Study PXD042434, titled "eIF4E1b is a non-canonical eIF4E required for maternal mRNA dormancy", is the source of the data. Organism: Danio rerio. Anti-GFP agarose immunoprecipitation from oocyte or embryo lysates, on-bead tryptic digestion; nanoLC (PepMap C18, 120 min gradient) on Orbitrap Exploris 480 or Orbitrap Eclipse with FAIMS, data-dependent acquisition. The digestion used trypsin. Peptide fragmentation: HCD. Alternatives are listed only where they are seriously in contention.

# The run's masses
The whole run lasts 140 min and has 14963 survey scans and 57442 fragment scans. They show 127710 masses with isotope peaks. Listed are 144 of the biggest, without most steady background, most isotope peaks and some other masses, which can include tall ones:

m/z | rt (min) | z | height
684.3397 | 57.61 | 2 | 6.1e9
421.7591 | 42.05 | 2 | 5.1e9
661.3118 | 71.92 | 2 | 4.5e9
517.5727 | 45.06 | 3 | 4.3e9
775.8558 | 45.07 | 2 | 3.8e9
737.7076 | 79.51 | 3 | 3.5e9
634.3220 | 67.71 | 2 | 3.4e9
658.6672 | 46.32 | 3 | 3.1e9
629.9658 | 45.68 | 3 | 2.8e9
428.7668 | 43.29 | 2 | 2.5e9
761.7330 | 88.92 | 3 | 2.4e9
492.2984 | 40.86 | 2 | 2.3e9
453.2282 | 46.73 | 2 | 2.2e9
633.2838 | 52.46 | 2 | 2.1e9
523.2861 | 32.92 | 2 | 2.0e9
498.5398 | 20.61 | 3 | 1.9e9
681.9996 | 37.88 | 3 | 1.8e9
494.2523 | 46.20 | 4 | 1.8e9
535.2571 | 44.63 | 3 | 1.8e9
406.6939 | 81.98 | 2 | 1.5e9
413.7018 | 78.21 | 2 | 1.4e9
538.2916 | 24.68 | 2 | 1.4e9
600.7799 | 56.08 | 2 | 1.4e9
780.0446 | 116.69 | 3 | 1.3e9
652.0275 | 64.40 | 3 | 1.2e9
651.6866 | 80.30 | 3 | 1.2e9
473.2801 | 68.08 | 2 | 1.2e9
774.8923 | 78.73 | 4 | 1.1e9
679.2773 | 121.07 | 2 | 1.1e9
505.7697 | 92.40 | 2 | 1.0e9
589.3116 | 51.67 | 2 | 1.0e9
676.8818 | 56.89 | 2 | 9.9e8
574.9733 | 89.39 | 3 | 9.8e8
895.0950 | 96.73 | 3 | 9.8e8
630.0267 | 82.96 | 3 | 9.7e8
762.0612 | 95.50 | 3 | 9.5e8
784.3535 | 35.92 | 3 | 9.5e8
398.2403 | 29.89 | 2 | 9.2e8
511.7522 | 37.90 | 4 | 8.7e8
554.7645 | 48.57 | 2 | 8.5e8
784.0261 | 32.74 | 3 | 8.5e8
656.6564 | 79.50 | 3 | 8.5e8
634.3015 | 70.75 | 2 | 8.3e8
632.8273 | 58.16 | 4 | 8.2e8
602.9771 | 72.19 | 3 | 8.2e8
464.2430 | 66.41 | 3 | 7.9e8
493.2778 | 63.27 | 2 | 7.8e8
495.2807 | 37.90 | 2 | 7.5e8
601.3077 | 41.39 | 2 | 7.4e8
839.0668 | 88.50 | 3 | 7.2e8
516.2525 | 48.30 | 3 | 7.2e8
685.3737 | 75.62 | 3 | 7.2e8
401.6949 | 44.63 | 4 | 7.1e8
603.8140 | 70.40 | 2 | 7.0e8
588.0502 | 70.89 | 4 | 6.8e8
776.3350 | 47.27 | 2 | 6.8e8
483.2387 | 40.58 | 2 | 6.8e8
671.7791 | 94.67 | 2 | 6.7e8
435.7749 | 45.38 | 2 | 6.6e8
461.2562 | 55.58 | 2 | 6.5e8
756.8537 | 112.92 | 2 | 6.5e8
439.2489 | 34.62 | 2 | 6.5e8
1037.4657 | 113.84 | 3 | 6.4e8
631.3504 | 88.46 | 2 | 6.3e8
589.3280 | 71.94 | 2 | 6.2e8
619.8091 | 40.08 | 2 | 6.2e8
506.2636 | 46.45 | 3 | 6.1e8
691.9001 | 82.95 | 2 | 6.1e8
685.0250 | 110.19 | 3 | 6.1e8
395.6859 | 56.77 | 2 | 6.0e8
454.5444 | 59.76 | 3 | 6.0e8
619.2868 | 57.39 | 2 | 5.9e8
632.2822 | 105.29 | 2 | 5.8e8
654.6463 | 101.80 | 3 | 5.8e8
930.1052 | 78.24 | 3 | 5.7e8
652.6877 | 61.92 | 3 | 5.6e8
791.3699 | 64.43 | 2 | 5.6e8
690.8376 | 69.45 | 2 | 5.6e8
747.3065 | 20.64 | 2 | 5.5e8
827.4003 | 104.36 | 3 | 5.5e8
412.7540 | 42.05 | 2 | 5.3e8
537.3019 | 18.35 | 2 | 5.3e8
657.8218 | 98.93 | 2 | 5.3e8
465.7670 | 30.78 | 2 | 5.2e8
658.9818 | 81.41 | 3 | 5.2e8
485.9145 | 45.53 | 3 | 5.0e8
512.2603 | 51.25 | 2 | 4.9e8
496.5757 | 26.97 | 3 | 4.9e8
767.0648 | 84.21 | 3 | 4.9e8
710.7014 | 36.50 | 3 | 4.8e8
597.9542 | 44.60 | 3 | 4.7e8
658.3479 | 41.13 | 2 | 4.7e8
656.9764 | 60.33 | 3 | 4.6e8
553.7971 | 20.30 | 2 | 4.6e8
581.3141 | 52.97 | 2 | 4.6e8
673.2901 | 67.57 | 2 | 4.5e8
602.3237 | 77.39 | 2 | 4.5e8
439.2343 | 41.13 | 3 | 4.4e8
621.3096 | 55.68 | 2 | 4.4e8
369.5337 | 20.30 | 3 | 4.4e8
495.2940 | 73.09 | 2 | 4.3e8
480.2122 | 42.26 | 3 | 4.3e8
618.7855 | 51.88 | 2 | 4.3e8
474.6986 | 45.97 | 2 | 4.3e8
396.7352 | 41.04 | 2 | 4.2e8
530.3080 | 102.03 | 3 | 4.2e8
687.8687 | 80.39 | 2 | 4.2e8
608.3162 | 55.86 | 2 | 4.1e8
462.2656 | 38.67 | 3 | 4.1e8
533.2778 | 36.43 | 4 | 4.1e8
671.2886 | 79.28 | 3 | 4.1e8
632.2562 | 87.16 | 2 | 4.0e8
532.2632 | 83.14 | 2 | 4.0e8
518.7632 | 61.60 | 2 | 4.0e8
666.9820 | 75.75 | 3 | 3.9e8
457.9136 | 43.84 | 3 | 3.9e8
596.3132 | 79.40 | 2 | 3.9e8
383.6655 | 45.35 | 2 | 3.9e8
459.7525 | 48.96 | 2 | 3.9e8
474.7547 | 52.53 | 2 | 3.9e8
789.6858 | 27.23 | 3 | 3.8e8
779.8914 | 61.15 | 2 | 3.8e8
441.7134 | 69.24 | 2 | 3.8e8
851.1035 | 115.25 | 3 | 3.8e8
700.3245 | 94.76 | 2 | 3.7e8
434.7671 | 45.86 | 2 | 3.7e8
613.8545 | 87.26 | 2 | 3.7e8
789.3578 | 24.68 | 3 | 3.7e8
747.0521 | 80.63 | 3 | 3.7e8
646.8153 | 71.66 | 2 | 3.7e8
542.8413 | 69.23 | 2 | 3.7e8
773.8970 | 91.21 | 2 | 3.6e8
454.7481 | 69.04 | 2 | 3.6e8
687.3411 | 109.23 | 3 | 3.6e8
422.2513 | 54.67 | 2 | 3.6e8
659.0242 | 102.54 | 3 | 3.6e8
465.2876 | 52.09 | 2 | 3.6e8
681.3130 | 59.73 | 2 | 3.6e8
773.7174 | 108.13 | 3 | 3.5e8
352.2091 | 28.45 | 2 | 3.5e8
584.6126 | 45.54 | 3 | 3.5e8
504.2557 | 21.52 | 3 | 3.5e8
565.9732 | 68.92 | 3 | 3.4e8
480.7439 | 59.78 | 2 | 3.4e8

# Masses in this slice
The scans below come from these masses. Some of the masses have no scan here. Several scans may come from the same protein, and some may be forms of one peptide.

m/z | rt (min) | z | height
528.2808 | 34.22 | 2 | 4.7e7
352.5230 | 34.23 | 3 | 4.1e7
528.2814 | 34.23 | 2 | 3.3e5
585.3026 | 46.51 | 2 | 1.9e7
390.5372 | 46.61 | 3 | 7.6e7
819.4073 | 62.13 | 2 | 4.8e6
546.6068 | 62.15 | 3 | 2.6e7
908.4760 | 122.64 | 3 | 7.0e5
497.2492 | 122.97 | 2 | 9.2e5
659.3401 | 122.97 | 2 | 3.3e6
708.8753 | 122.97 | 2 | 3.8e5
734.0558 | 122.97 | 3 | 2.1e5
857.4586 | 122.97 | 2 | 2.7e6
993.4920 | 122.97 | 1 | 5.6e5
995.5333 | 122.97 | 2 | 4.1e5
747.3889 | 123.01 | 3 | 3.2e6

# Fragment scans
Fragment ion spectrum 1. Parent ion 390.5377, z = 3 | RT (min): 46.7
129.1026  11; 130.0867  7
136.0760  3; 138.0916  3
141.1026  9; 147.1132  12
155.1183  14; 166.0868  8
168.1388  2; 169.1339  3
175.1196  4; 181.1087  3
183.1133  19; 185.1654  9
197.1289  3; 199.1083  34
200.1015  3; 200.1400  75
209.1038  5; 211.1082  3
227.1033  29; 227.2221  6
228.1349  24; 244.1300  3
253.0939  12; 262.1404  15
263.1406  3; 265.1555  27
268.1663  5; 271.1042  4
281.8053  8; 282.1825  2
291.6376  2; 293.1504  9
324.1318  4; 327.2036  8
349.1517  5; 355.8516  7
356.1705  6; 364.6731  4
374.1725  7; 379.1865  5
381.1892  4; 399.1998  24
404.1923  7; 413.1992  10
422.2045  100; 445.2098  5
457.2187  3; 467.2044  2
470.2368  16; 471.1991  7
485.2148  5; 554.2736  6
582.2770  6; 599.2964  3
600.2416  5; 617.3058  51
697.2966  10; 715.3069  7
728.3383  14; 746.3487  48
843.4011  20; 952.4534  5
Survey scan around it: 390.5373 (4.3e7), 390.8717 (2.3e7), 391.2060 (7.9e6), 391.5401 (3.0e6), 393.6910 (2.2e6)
Fragment ions: y1 = 147.1132; y2 = 262.1404; y3 = 399.1998; y3^2+ = 200.1015; y4 = 470.2368; y5 = 617.3058; y6 = 746.3487; y7 = 843.4011; y7^2+ = 422.2045; y7^3+ = 281.8053; b2 = 228.1349; b3 = 327.2036; y1-H2O = 129.1026; y1-NH3 = 130.0867; y2-H2O = 244.1300; y3-H2O = 381.1892; y5-H2O = 599.2964; y6-H2O = 728.3383; y6-H2O^2+ = 364.6731; y7-H2O^2+ = 413.1992; b2-NH3 = 211.1082; a2 = 200.1400; int. VP-CO = 169.1339; int. AH-CO = 181.1087; int. VP = 197.1289; int. PE-CO = 199.1083; int. AH = 209.1038; int. PE = 227.1033; int. HD = 253.0939; int. AHD = 324.1318; int. FAH = 356.1705; int. PEF = 374.1725; int. PEFA = 445.2098; int. FAHD = 471.1991; int. EFAH = 485.2148; int. PEFAHD = 697.2966
Leading candidate: NLVPEFAHDK
Confidence: confident

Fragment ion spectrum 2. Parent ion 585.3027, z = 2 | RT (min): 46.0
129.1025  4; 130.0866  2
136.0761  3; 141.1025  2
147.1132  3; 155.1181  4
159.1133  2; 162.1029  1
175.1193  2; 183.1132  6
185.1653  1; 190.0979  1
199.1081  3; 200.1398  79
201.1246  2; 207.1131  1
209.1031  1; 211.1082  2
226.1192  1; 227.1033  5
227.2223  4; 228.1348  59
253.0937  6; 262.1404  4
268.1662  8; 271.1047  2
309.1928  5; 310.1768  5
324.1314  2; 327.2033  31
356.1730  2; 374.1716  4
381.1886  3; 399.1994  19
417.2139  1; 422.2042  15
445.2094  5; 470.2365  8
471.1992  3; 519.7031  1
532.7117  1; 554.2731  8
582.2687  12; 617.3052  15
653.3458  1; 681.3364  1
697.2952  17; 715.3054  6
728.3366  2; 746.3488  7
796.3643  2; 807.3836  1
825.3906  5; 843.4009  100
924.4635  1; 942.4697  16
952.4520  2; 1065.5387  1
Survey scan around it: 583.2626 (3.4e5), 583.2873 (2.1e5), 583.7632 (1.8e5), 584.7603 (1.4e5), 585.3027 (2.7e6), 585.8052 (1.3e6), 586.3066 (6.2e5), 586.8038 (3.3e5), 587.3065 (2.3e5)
The same neutral mass as scan 1, at another charge. Recurring here: scan 1's y1, y2, y3, y4, y5, y6, y7 and y7^2+.
Fragment ions: y1 = 147.1132; y2 = 262.1404; y3 = 399.1994; y4 = 470.2365; y5 = 617.3052; y6 = 746.3488; y7 = 843.4009; y7^2+ = 422.2042; y8 = 942.4697; b2 = 228.1348; b3 = 327.2033; y1-H2O = 129.1025; y1-NH3 = 130.0866; y3-H2O = 381.1886; y6-H2O = 728.3366; y7-H2O = 825.3906; y8-H2O = 924.4635; b2-NH3 = 211.1082; b3-H2O = 309.1928; b3-NH3 = 310.1768; a2 = 200.1398; int. PE-CO = 199.1081; int. AH = 209.1031; int. PE = 227.1033; int. HD = 253.0937; int. AHD = 324.1314; int. FAH = 356.1730; int. PEF = 374.1716; int. PEFA = 445.2094; int. FAHD = 471.1992; int. PEFAH = 582.2687; int. PEFAHD = 697.2952
Leading candidate: NLVPEFAHDK
Confidence: confident

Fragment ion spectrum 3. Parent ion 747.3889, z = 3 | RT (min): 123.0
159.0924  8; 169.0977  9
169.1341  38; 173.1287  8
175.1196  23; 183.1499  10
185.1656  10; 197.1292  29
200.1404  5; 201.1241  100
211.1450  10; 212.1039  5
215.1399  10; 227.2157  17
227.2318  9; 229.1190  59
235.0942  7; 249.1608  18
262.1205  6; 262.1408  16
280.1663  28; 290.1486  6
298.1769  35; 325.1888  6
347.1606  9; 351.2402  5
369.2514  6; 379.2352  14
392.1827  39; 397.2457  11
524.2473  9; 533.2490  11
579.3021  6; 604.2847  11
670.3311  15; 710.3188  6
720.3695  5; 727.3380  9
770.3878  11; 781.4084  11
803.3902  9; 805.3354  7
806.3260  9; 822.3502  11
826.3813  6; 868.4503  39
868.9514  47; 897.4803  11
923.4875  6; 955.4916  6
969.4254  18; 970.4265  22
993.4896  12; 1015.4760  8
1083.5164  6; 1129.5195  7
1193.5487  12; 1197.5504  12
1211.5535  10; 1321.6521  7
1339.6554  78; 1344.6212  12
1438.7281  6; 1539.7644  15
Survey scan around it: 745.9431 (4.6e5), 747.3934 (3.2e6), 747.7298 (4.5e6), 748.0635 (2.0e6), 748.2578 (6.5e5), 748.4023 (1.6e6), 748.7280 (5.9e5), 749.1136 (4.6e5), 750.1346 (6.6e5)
Fragment ions: y2 = 262.1408; y7 = 781.4084; y9 = 1015.4760; y10 = 1129.5195; y12 = 1339.6554; y12^2+ = 670.3311; y13 = 1438.7281; y14 = 1539.7644; y14^2+ = 770.3878; y16^2+ = 868.4503; b2 = 229.1190; b3 = 392.1827; y12-H2O = 1321.6521; a2 = 201.1241; int. PVT-H2O = 280.1663; int. PVT = 298.1769; int. PIN = 325.1888; int. PVTV = 397.2457; y16^2+ isotope = 868.9514
Leading candidate: DIYLPVTVPINPDGTFTIDK with a sodium ion in place of a proton (+21.982 Da); the site is not settled
Confidence: probable

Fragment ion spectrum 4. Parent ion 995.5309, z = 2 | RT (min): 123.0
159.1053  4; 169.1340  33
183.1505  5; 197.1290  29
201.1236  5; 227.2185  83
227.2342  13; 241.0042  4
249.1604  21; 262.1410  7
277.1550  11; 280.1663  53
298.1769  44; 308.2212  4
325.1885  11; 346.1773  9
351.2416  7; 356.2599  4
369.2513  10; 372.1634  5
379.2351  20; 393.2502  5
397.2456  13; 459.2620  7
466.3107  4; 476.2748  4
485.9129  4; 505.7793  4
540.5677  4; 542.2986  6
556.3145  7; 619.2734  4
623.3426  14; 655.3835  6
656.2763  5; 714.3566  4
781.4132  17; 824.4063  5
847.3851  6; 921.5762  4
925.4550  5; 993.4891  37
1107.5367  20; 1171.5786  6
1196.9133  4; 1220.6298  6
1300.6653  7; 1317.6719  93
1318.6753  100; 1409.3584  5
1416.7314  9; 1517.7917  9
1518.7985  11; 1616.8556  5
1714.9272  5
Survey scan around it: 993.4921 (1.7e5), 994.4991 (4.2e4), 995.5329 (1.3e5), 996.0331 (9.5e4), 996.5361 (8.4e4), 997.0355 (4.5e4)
Fragment ions: y2 = 262.1410; y4 = 476.2748; y5 = 623.3426; y7 = 781.4132; y9 = 993.4891; y10 = 1107.5367; y11 = 1220.6298; y12 = 1317.6719; y13 = 1416.7314; y14 = 1517.7917; y15 = 1616.8556; b2 = 277.1550; y12-NH3 = 1300.6653; b5-H2O = 556.3145; b6-H2O = 655.3835; a2 = 249.1604; int. PVT-H2O = 280.1663; int. PVT = 298.1769; int. PIN = 325.1885; int. PVTV = 397.2456; int. PDGTFT = 619.2734; y12 isotope = 1318.6753; y14 isotope = 1518.7985
Leading candidate: YLPVTVPINPDGTFTIDK
Confidence: confident

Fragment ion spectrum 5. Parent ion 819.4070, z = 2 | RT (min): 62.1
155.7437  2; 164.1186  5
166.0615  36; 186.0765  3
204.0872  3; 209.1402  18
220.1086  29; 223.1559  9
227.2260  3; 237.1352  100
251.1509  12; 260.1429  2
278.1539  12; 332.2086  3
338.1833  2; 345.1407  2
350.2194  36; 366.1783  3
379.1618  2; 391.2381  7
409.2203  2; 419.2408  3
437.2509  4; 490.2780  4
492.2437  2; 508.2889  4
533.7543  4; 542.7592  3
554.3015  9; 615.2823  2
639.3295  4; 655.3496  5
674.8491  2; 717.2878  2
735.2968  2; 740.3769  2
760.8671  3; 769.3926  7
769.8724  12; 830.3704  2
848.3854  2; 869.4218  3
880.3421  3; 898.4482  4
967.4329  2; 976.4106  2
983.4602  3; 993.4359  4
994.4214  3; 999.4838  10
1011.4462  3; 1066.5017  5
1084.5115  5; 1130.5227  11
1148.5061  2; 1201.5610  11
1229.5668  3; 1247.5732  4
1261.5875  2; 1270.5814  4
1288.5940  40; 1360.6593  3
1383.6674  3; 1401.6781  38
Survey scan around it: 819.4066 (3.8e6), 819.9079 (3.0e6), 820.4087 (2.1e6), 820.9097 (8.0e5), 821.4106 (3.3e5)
Fragment ions: y2 = 278.1539; y3 = 391.2381; y4 = 554.3015; y5 = 655.3496; y6 = 769.3926; y8 = 999.4838; y9 = 1130.5227; y10 = 1201.5610; y11 = 1288.5940; y12 = 1401.6781; y13^2+ = 769.8724; b2 = 237.1352; b3 = 350.2194; b4 = 437.2509; b5 = 508.2889; b6 = 639.3295; b7 = 740.3769; b8 = 869.4218; b9 = 983.4602; b10 = 1084.5115; b10^2+ = 542.7592; b11 = 1247.5732; b12 = 1360.6593; y2-H2O = 260.1429; y11-H2O = 1270.5814; y12-H2O = 1383.6674; y13-H2O^2+ = 760.8671; b3-H2O = 332.2086; b4-H2O = 419.2408; b5-H2O = 490.2780; b10-H2O = 1066.5017; b10-H2O^2+ = 533.7543; b11-H2O = 1229.5668; b11-H2O^2+ = 615.2823; a2 = 209.1402; int. HL-CO = 223.1559; int. HL = 251.1509; int. HLS = 338.1833; int. TEN = 345.1407; int. NTY = 379.1618; int. HLSA = 409.2203; int. NTYL = 492.2437
Leading candidate: VHLSAMTENTYLMK
Confidence: confident

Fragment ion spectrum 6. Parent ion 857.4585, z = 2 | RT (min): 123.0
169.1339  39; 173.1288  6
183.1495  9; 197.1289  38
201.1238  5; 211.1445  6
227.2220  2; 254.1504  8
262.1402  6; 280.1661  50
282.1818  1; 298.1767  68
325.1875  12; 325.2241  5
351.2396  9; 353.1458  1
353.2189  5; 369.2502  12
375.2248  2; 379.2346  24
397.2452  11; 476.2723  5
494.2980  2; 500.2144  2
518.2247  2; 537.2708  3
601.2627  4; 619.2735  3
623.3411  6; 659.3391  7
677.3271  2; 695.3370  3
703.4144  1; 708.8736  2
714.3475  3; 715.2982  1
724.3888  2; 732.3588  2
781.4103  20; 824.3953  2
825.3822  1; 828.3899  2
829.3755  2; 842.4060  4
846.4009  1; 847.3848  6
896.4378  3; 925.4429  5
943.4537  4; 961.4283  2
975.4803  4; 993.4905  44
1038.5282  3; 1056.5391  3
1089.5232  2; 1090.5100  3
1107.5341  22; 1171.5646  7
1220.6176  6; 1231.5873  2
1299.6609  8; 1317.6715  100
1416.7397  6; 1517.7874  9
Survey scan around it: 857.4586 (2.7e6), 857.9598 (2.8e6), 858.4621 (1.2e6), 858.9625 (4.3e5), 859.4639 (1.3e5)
Relative to scan 4, this peptide measures about 276.14 Da lighter. The two peak together, so the shorter may have broken off the longer in the ion source. The peaks in common include that scan's y5, y7, y9, y10, y11, y12, y13 and y14.
Fragment ions: y2 = 262.1402; y3 = 375.2248; y4 = 476.2723; y5 = 623.3411; y6 = 724.3888; y7 = 781.4103; y8 = 896.4378; y9 = 993.4905; y10 = 1107.5341; y11 = 1220.6176; y12 = 1317.6715; y12^2+ = 659.3391; y13 = 1416.7397; y13^2+ = 708.8736; y14 = 1517.7874; b2 = 197.1289; b3 = 298.1767; b4 = 397.2452; b5 = 494.2980; y9-H2O = 975.4803; y10-H2O = 1089.5232; y10-NH3 = 1090.5100; y12-H2O = 1299.6609; b3-H2O = 280.1661; b4-H2O = 379.2346; b7-H2O = 703.4144; a2 = 169.1339; a4 = 369.2502; int. VT-CO = 173.1288; int. PI-CO = 183.1495; int. VT = 201.1238; int. PI = 211.1445; int. PIN = 325.1875; int. PDGTF = 518.2247; int. PINPD = 537.2708; int. PDGTFT = 619.2735
Leading candidate: PVTVPINPDGTFTIDK
Confidence: confident

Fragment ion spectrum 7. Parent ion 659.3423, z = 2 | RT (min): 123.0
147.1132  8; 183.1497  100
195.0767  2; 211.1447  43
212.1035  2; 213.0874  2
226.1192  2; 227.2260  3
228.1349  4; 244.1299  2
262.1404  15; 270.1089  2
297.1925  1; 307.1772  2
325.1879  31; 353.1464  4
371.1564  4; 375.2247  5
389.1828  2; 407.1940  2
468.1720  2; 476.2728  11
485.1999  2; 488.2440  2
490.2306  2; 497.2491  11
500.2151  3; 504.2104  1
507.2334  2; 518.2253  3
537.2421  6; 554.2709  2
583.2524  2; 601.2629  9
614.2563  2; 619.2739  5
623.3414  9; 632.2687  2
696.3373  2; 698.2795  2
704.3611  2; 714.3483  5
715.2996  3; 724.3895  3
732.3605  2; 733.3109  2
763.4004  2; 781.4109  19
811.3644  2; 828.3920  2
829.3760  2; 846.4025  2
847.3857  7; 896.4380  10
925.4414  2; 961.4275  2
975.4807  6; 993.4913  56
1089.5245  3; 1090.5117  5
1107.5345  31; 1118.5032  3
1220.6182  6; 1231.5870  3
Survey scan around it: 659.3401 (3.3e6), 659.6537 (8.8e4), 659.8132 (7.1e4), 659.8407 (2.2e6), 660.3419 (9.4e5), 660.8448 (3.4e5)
Compared with scan 6, this peptide measures about 396.23 Da lighter. The two peak together, so the shorter may have broken off the longer in the ion source. Recurring here: that scan's y4, y5, y6, y7, y8, y9, y10 and y11.
Fragment ions: y1 = 147.1132; y2 = 262.1404; y3 = 375.2247; y4 = 476.2728; y5 = 623.3414; y6 = 724.3895; y7 = 781.4109; y8 = 896.4380; y9 = 993.4913; y9^2+ = 497.2491; y10 = 1107.5345; y10^2+ = 554.2709; y11 = 1220.6182; b2 = 211.1447; b3 = 325.1879; y2-H2O = 244.1299; y7-H2O = 763.4004; y9-H2O = 975.4807; y9-H2O^2+ = 488.2440; y10-H2O = 1089.5245; y10-NH3 = 1090.5117; b3-H2O = 307.1772; b9-H2O = 925.4414; a2 = 183.1497; a3 = 297.1925; int. NP = 212.1035; int. PD = 213.0874; int. IN = 228.1349; int. PDG = 270.1089; int. PDGT = 371.1564; int. GTFT = 407.1940; int. PDGTF = 518.2253; int. PDGTFT = 619.2739
Leading candidate: PINPDGTFTIDK
Confidence: confident

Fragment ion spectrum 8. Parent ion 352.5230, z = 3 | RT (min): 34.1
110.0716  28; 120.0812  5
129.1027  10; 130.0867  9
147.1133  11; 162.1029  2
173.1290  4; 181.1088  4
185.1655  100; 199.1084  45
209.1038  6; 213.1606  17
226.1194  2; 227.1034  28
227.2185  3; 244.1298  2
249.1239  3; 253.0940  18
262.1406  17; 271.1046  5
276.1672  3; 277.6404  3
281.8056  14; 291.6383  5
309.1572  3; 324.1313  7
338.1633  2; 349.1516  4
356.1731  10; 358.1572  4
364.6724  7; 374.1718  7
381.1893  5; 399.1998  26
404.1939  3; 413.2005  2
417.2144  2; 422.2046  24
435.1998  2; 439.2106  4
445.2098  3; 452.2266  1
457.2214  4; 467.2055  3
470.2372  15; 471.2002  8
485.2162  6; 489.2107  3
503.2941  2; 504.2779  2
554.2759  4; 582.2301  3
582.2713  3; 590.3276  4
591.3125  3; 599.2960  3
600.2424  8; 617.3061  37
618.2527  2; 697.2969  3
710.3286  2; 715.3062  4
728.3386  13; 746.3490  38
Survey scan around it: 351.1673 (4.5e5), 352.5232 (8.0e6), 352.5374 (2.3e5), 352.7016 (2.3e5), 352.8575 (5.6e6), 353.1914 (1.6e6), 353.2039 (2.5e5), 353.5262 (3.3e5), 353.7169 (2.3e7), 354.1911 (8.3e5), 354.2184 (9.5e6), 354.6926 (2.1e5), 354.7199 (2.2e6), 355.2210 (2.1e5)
Compared with scan 2, the neutral mass is about 114.04 Da lighter. The peaks in common include that scan's y1, y2, y3, y4, y5, y6 and y7^2+. Moved by the same mass: that scan's b3 to 213.1606 (b2 here).
Fragment ions: y1 = 147.1133; y2 = 262.1406; y3 = 399.1998; y4 = 470.2372; y5 = 617.3061; y5^2+ = 309.1572; y6 = 746.3490; y7^2+ = 422.2046; y7^3+ = 281.8056; b2 = 213.1606; y1-H2O = 129.1027; y1-NH3 = 130.0867; y2-H2O = 244.1298; y3-H2O = 381.1893; y4-H2O = 452.2266; y5-H2O = 599.2960; y6-H2O = 728.3386; y6-H2O^2+ = 364.6724; y7-H2O^2+ = 413.2005; a2 = 185.1655; int. AH-CO = 181.1088; int. PE-CO = 199.1084; int. AH = 209.1038; int. PE = 227.1034; int. HD = 253.0940; int. AHD = 324.1313; int. FAH = 356.1731; int. PEF = 374.1718; int. PEFA = 445.2098; int. FAHD = 471.2002; int. EFAH = 485.2162; int. PEFAH = 582.2713; int. PEFAHD = 697.2969; imm H = 110.0716; imm F = 120.0812
Leading candidate: LVPEFAHDK
Confidence: confident

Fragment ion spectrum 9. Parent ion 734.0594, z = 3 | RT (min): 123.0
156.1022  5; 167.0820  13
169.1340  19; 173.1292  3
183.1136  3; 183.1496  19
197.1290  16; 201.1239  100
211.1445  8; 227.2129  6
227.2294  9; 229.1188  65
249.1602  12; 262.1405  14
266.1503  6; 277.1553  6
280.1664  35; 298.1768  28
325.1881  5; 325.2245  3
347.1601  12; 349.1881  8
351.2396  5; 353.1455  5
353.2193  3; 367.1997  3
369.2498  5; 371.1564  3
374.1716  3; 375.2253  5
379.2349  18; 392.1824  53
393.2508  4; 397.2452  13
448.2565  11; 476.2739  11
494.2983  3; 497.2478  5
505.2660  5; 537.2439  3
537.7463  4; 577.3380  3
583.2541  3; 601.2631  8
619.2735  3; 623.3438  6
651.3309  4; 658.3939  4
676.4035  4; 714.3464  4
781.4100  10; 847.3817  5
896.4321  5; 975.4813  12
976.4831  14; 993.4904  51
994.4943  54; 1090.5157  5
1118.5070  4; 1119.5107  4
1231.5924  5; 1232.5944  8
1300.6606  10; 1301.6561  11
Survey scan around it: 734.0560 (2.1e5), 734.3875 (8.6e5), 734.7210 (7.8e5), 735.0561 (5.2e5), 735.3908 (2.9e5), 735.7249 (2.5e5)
Fragment ions: none made
Leading candidate: none found

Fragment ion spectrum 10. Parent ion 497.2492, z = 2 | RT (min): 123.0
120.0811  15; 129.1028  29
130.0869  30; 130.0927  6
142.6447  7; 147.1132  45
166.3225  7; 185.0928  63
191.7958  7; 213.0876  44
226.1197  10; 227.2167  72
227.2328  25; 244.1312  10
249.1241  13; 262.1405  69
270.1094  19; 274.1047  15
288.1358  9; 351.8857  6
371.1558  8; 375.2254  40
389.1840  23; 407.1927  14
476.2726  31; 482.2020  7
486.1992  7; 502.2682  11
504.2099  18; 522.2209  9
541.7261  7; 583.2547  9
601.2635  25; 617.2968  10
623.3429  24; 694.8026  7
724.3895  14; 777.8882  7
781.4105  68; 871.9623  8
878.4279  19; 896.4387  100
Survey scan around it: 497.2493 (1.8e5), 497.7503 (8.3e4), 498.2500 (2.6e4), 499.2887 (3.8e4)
Against scan 7, this peptide measures about 324.19 Da lighter. The two peak together, so the shorter may have broken off the longer in the ion source. Shared peaks include scan 7's y1, y2, y3, y4, y5, y6, y7 and y8.
Fragment ions: y1 = 147.1132; y2 = 262.1405; y3 = 375.2254; y4 = 476.2726; y5 = 623.3429; y6 = 724.3895; y7 = 781.4105; y8 = 896.4387; b2 = 213.0876; b3 = 270.1094; b4 = 371.1558; y1-H2O = 129.1028; y1-NH3 = 130.0869; y2-H2O = 244.1312; y8-H2O = 878.4279; b6-H2O = 601.2635; a2 = 185.0928; int. TF = 249.1241; int. DGT = 274.1047; int. GTFT = 407.1927; imm F = 120.0811
Leading candidate: PDGTFTIDK
Confidence: confident

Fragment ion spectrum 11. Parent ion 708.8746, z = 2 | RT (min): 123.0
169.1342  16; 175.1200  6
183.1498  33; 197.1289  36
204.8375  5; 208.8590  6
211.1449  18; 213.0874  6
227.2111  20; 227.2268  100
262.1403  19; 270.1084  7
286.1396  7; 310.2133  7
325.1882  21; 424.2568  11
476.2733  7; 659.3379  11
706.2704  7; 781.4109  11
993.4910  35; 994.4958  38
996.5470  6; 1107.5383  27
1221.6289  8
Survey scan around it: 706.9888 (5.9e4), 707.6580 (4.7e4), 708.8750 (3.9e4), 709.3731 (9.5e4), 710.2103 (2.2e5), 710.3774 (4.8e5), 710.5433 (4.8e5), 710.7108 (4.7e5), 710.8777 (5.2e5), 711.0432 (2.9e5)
Relative to scan 7, the neutral mass is about 99.06 Da heavier. The two peak together, so the shorter may have broken off the longer in the ion source. Shared peaks include scan 7's y2, y4, y7, y9 and y10. Moved by the same mass: scan 7's b2 to 310.2133 (b3 here), b3 to 424.2568 (b4 here).
Fragment ions: y2 = 262.1403; y4 = 476.2733; y7 = 781.4109; y9 = 993.4910; y10 = 1107.5383; y12^2+ = 659.3379; b2 = 197.1289; b3 = 310.2133; b4 = 424.2568; a2 = 169.1342; int. PDG = 270.1084; int. PIN = 325.1882; y9 isotope = 994.4958
Leading candidate: VPINPDGTFTIDK
Confidence: confident

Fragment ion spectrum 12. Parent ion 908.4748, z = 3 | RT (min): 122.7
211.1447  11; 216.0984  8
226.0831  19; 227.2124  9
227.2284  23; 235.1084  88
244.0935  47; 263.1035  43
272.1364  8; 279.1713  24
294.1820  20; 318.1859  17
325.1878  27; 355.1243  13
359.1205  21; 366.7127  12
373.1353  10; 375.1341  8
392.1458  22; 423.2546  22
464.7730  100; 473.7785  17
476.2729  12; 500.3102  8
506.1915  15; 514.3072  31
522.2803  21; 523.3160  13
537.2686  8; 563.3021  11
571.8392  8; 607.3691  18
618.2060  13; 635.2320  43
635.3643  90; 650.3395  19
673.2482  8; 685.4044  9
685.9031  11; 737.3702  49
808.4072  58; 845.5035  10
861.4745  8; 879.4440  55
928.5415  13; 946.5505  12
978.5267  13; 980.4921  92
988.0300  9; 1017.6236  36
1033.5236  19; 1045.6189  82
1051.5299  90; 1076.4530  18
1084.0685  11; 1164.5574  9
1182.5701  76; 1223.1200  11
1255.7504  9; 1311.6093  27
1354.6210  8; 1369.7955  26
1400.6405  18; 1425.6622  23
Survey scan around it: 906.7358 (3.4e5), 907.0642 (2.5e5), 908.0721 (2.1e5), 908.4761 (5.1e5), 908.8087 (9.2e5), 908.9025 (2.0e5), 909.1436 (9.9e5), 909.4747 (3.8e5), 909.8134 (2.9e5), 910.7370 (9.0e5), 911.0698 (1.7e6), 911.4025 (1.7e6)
Fragment ions: y2 = 279.1713; y12 = 1354.6210; b2 = 272.1364; b4 = 522.2803; b5 = 635.3643; b5^2+ = 318.1859; b6^2+ = 366.7127; b7 = 845.5035; b7^2+ = 423.2546; b8 = 946.5505; b8^2+ = 473.7785; b9 = 1045.6189; b9^2+ = 523.3160; b10^2+ = 571.8392; b11 = 1255.7504; b12 = 1369.7955; b12^2+ = 685.4044; b22^2+ = 1223.1200; b8-H2O = 928.5415; b8-H2O^2+ = 464.7730; b9-H2O^2+ = 514.3072; b16-H2O^2+ = 861.4745; b18-H2O^2+ = 978.5267; a5 = 607.3691; a9 = 1017.6236; int. PIN = 325.1878; int. NED = 359.1205; int. EDF = 392.1458; int. NEDF = 506.1915; int. PINPD = 537.2686; b12^2+ isotope = 685.9031
Leading candidate: RDIHLPITVPINPDGTFSINEDFL
Confidence: probable

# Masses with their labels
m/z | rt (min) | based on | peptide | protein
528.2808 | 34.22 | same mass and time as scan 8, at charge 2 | LVPEFAHDK | vtg1
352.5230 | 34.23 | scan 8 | LVPEFAHDK | vtg1
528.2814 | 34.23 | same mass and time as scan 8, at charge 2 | LVPEFAHDK | vtg1
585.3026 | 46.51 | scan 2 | NLVPEFAHDK | vtg1
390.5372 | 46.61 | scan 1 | NLVPEFAHDK | vtg1
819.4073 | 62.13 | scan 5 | VHLSAMTENTYLMK | a variant or close relative of vtg1
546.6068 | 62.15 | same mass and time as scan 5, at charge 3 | VHLSAMTENTYLMK | a variant or close relative of vtg1
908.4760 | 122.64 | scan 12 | RDIHLPITVPINPDGTFSINEDFL | a variant or close relative of vtg1
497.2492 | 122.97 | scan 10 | PDGTFTIDK | a variant or close relative of vtg1
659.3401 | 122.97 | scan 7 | PINPDGTFTIDK | a variant or close relative of vtg1
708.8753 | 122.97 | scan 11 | VPINPDGTFTIDK | a variant or close relative of vtg1
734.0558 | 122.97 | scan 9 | unassigned | -
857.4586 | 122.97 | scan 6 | PVTVPINPDGTFTIDK | a variant or close relative of vtg1
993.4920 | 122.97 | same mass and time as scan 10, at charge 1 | PDGTFTIDK | a variant or close relative of vtg1
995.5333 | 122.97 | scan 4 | YLPVTVPINPDGTFTIDK | a variant or close relative of vtg1
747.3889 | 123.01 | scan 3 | DIYLPVTVPINPDGTFTIDK and a sodium ion in place of a proton (+21.982 Da), position not fixed by the fragments | a variant or close relative of vtg1

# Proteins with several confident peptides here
- Scans 1, 2, 3, 4, 5, 6, 7, 8, 10, 11 and 12: 10 peptides of Vitellogenin 1 (vtg1, Q1LWN2) or of its close relatives.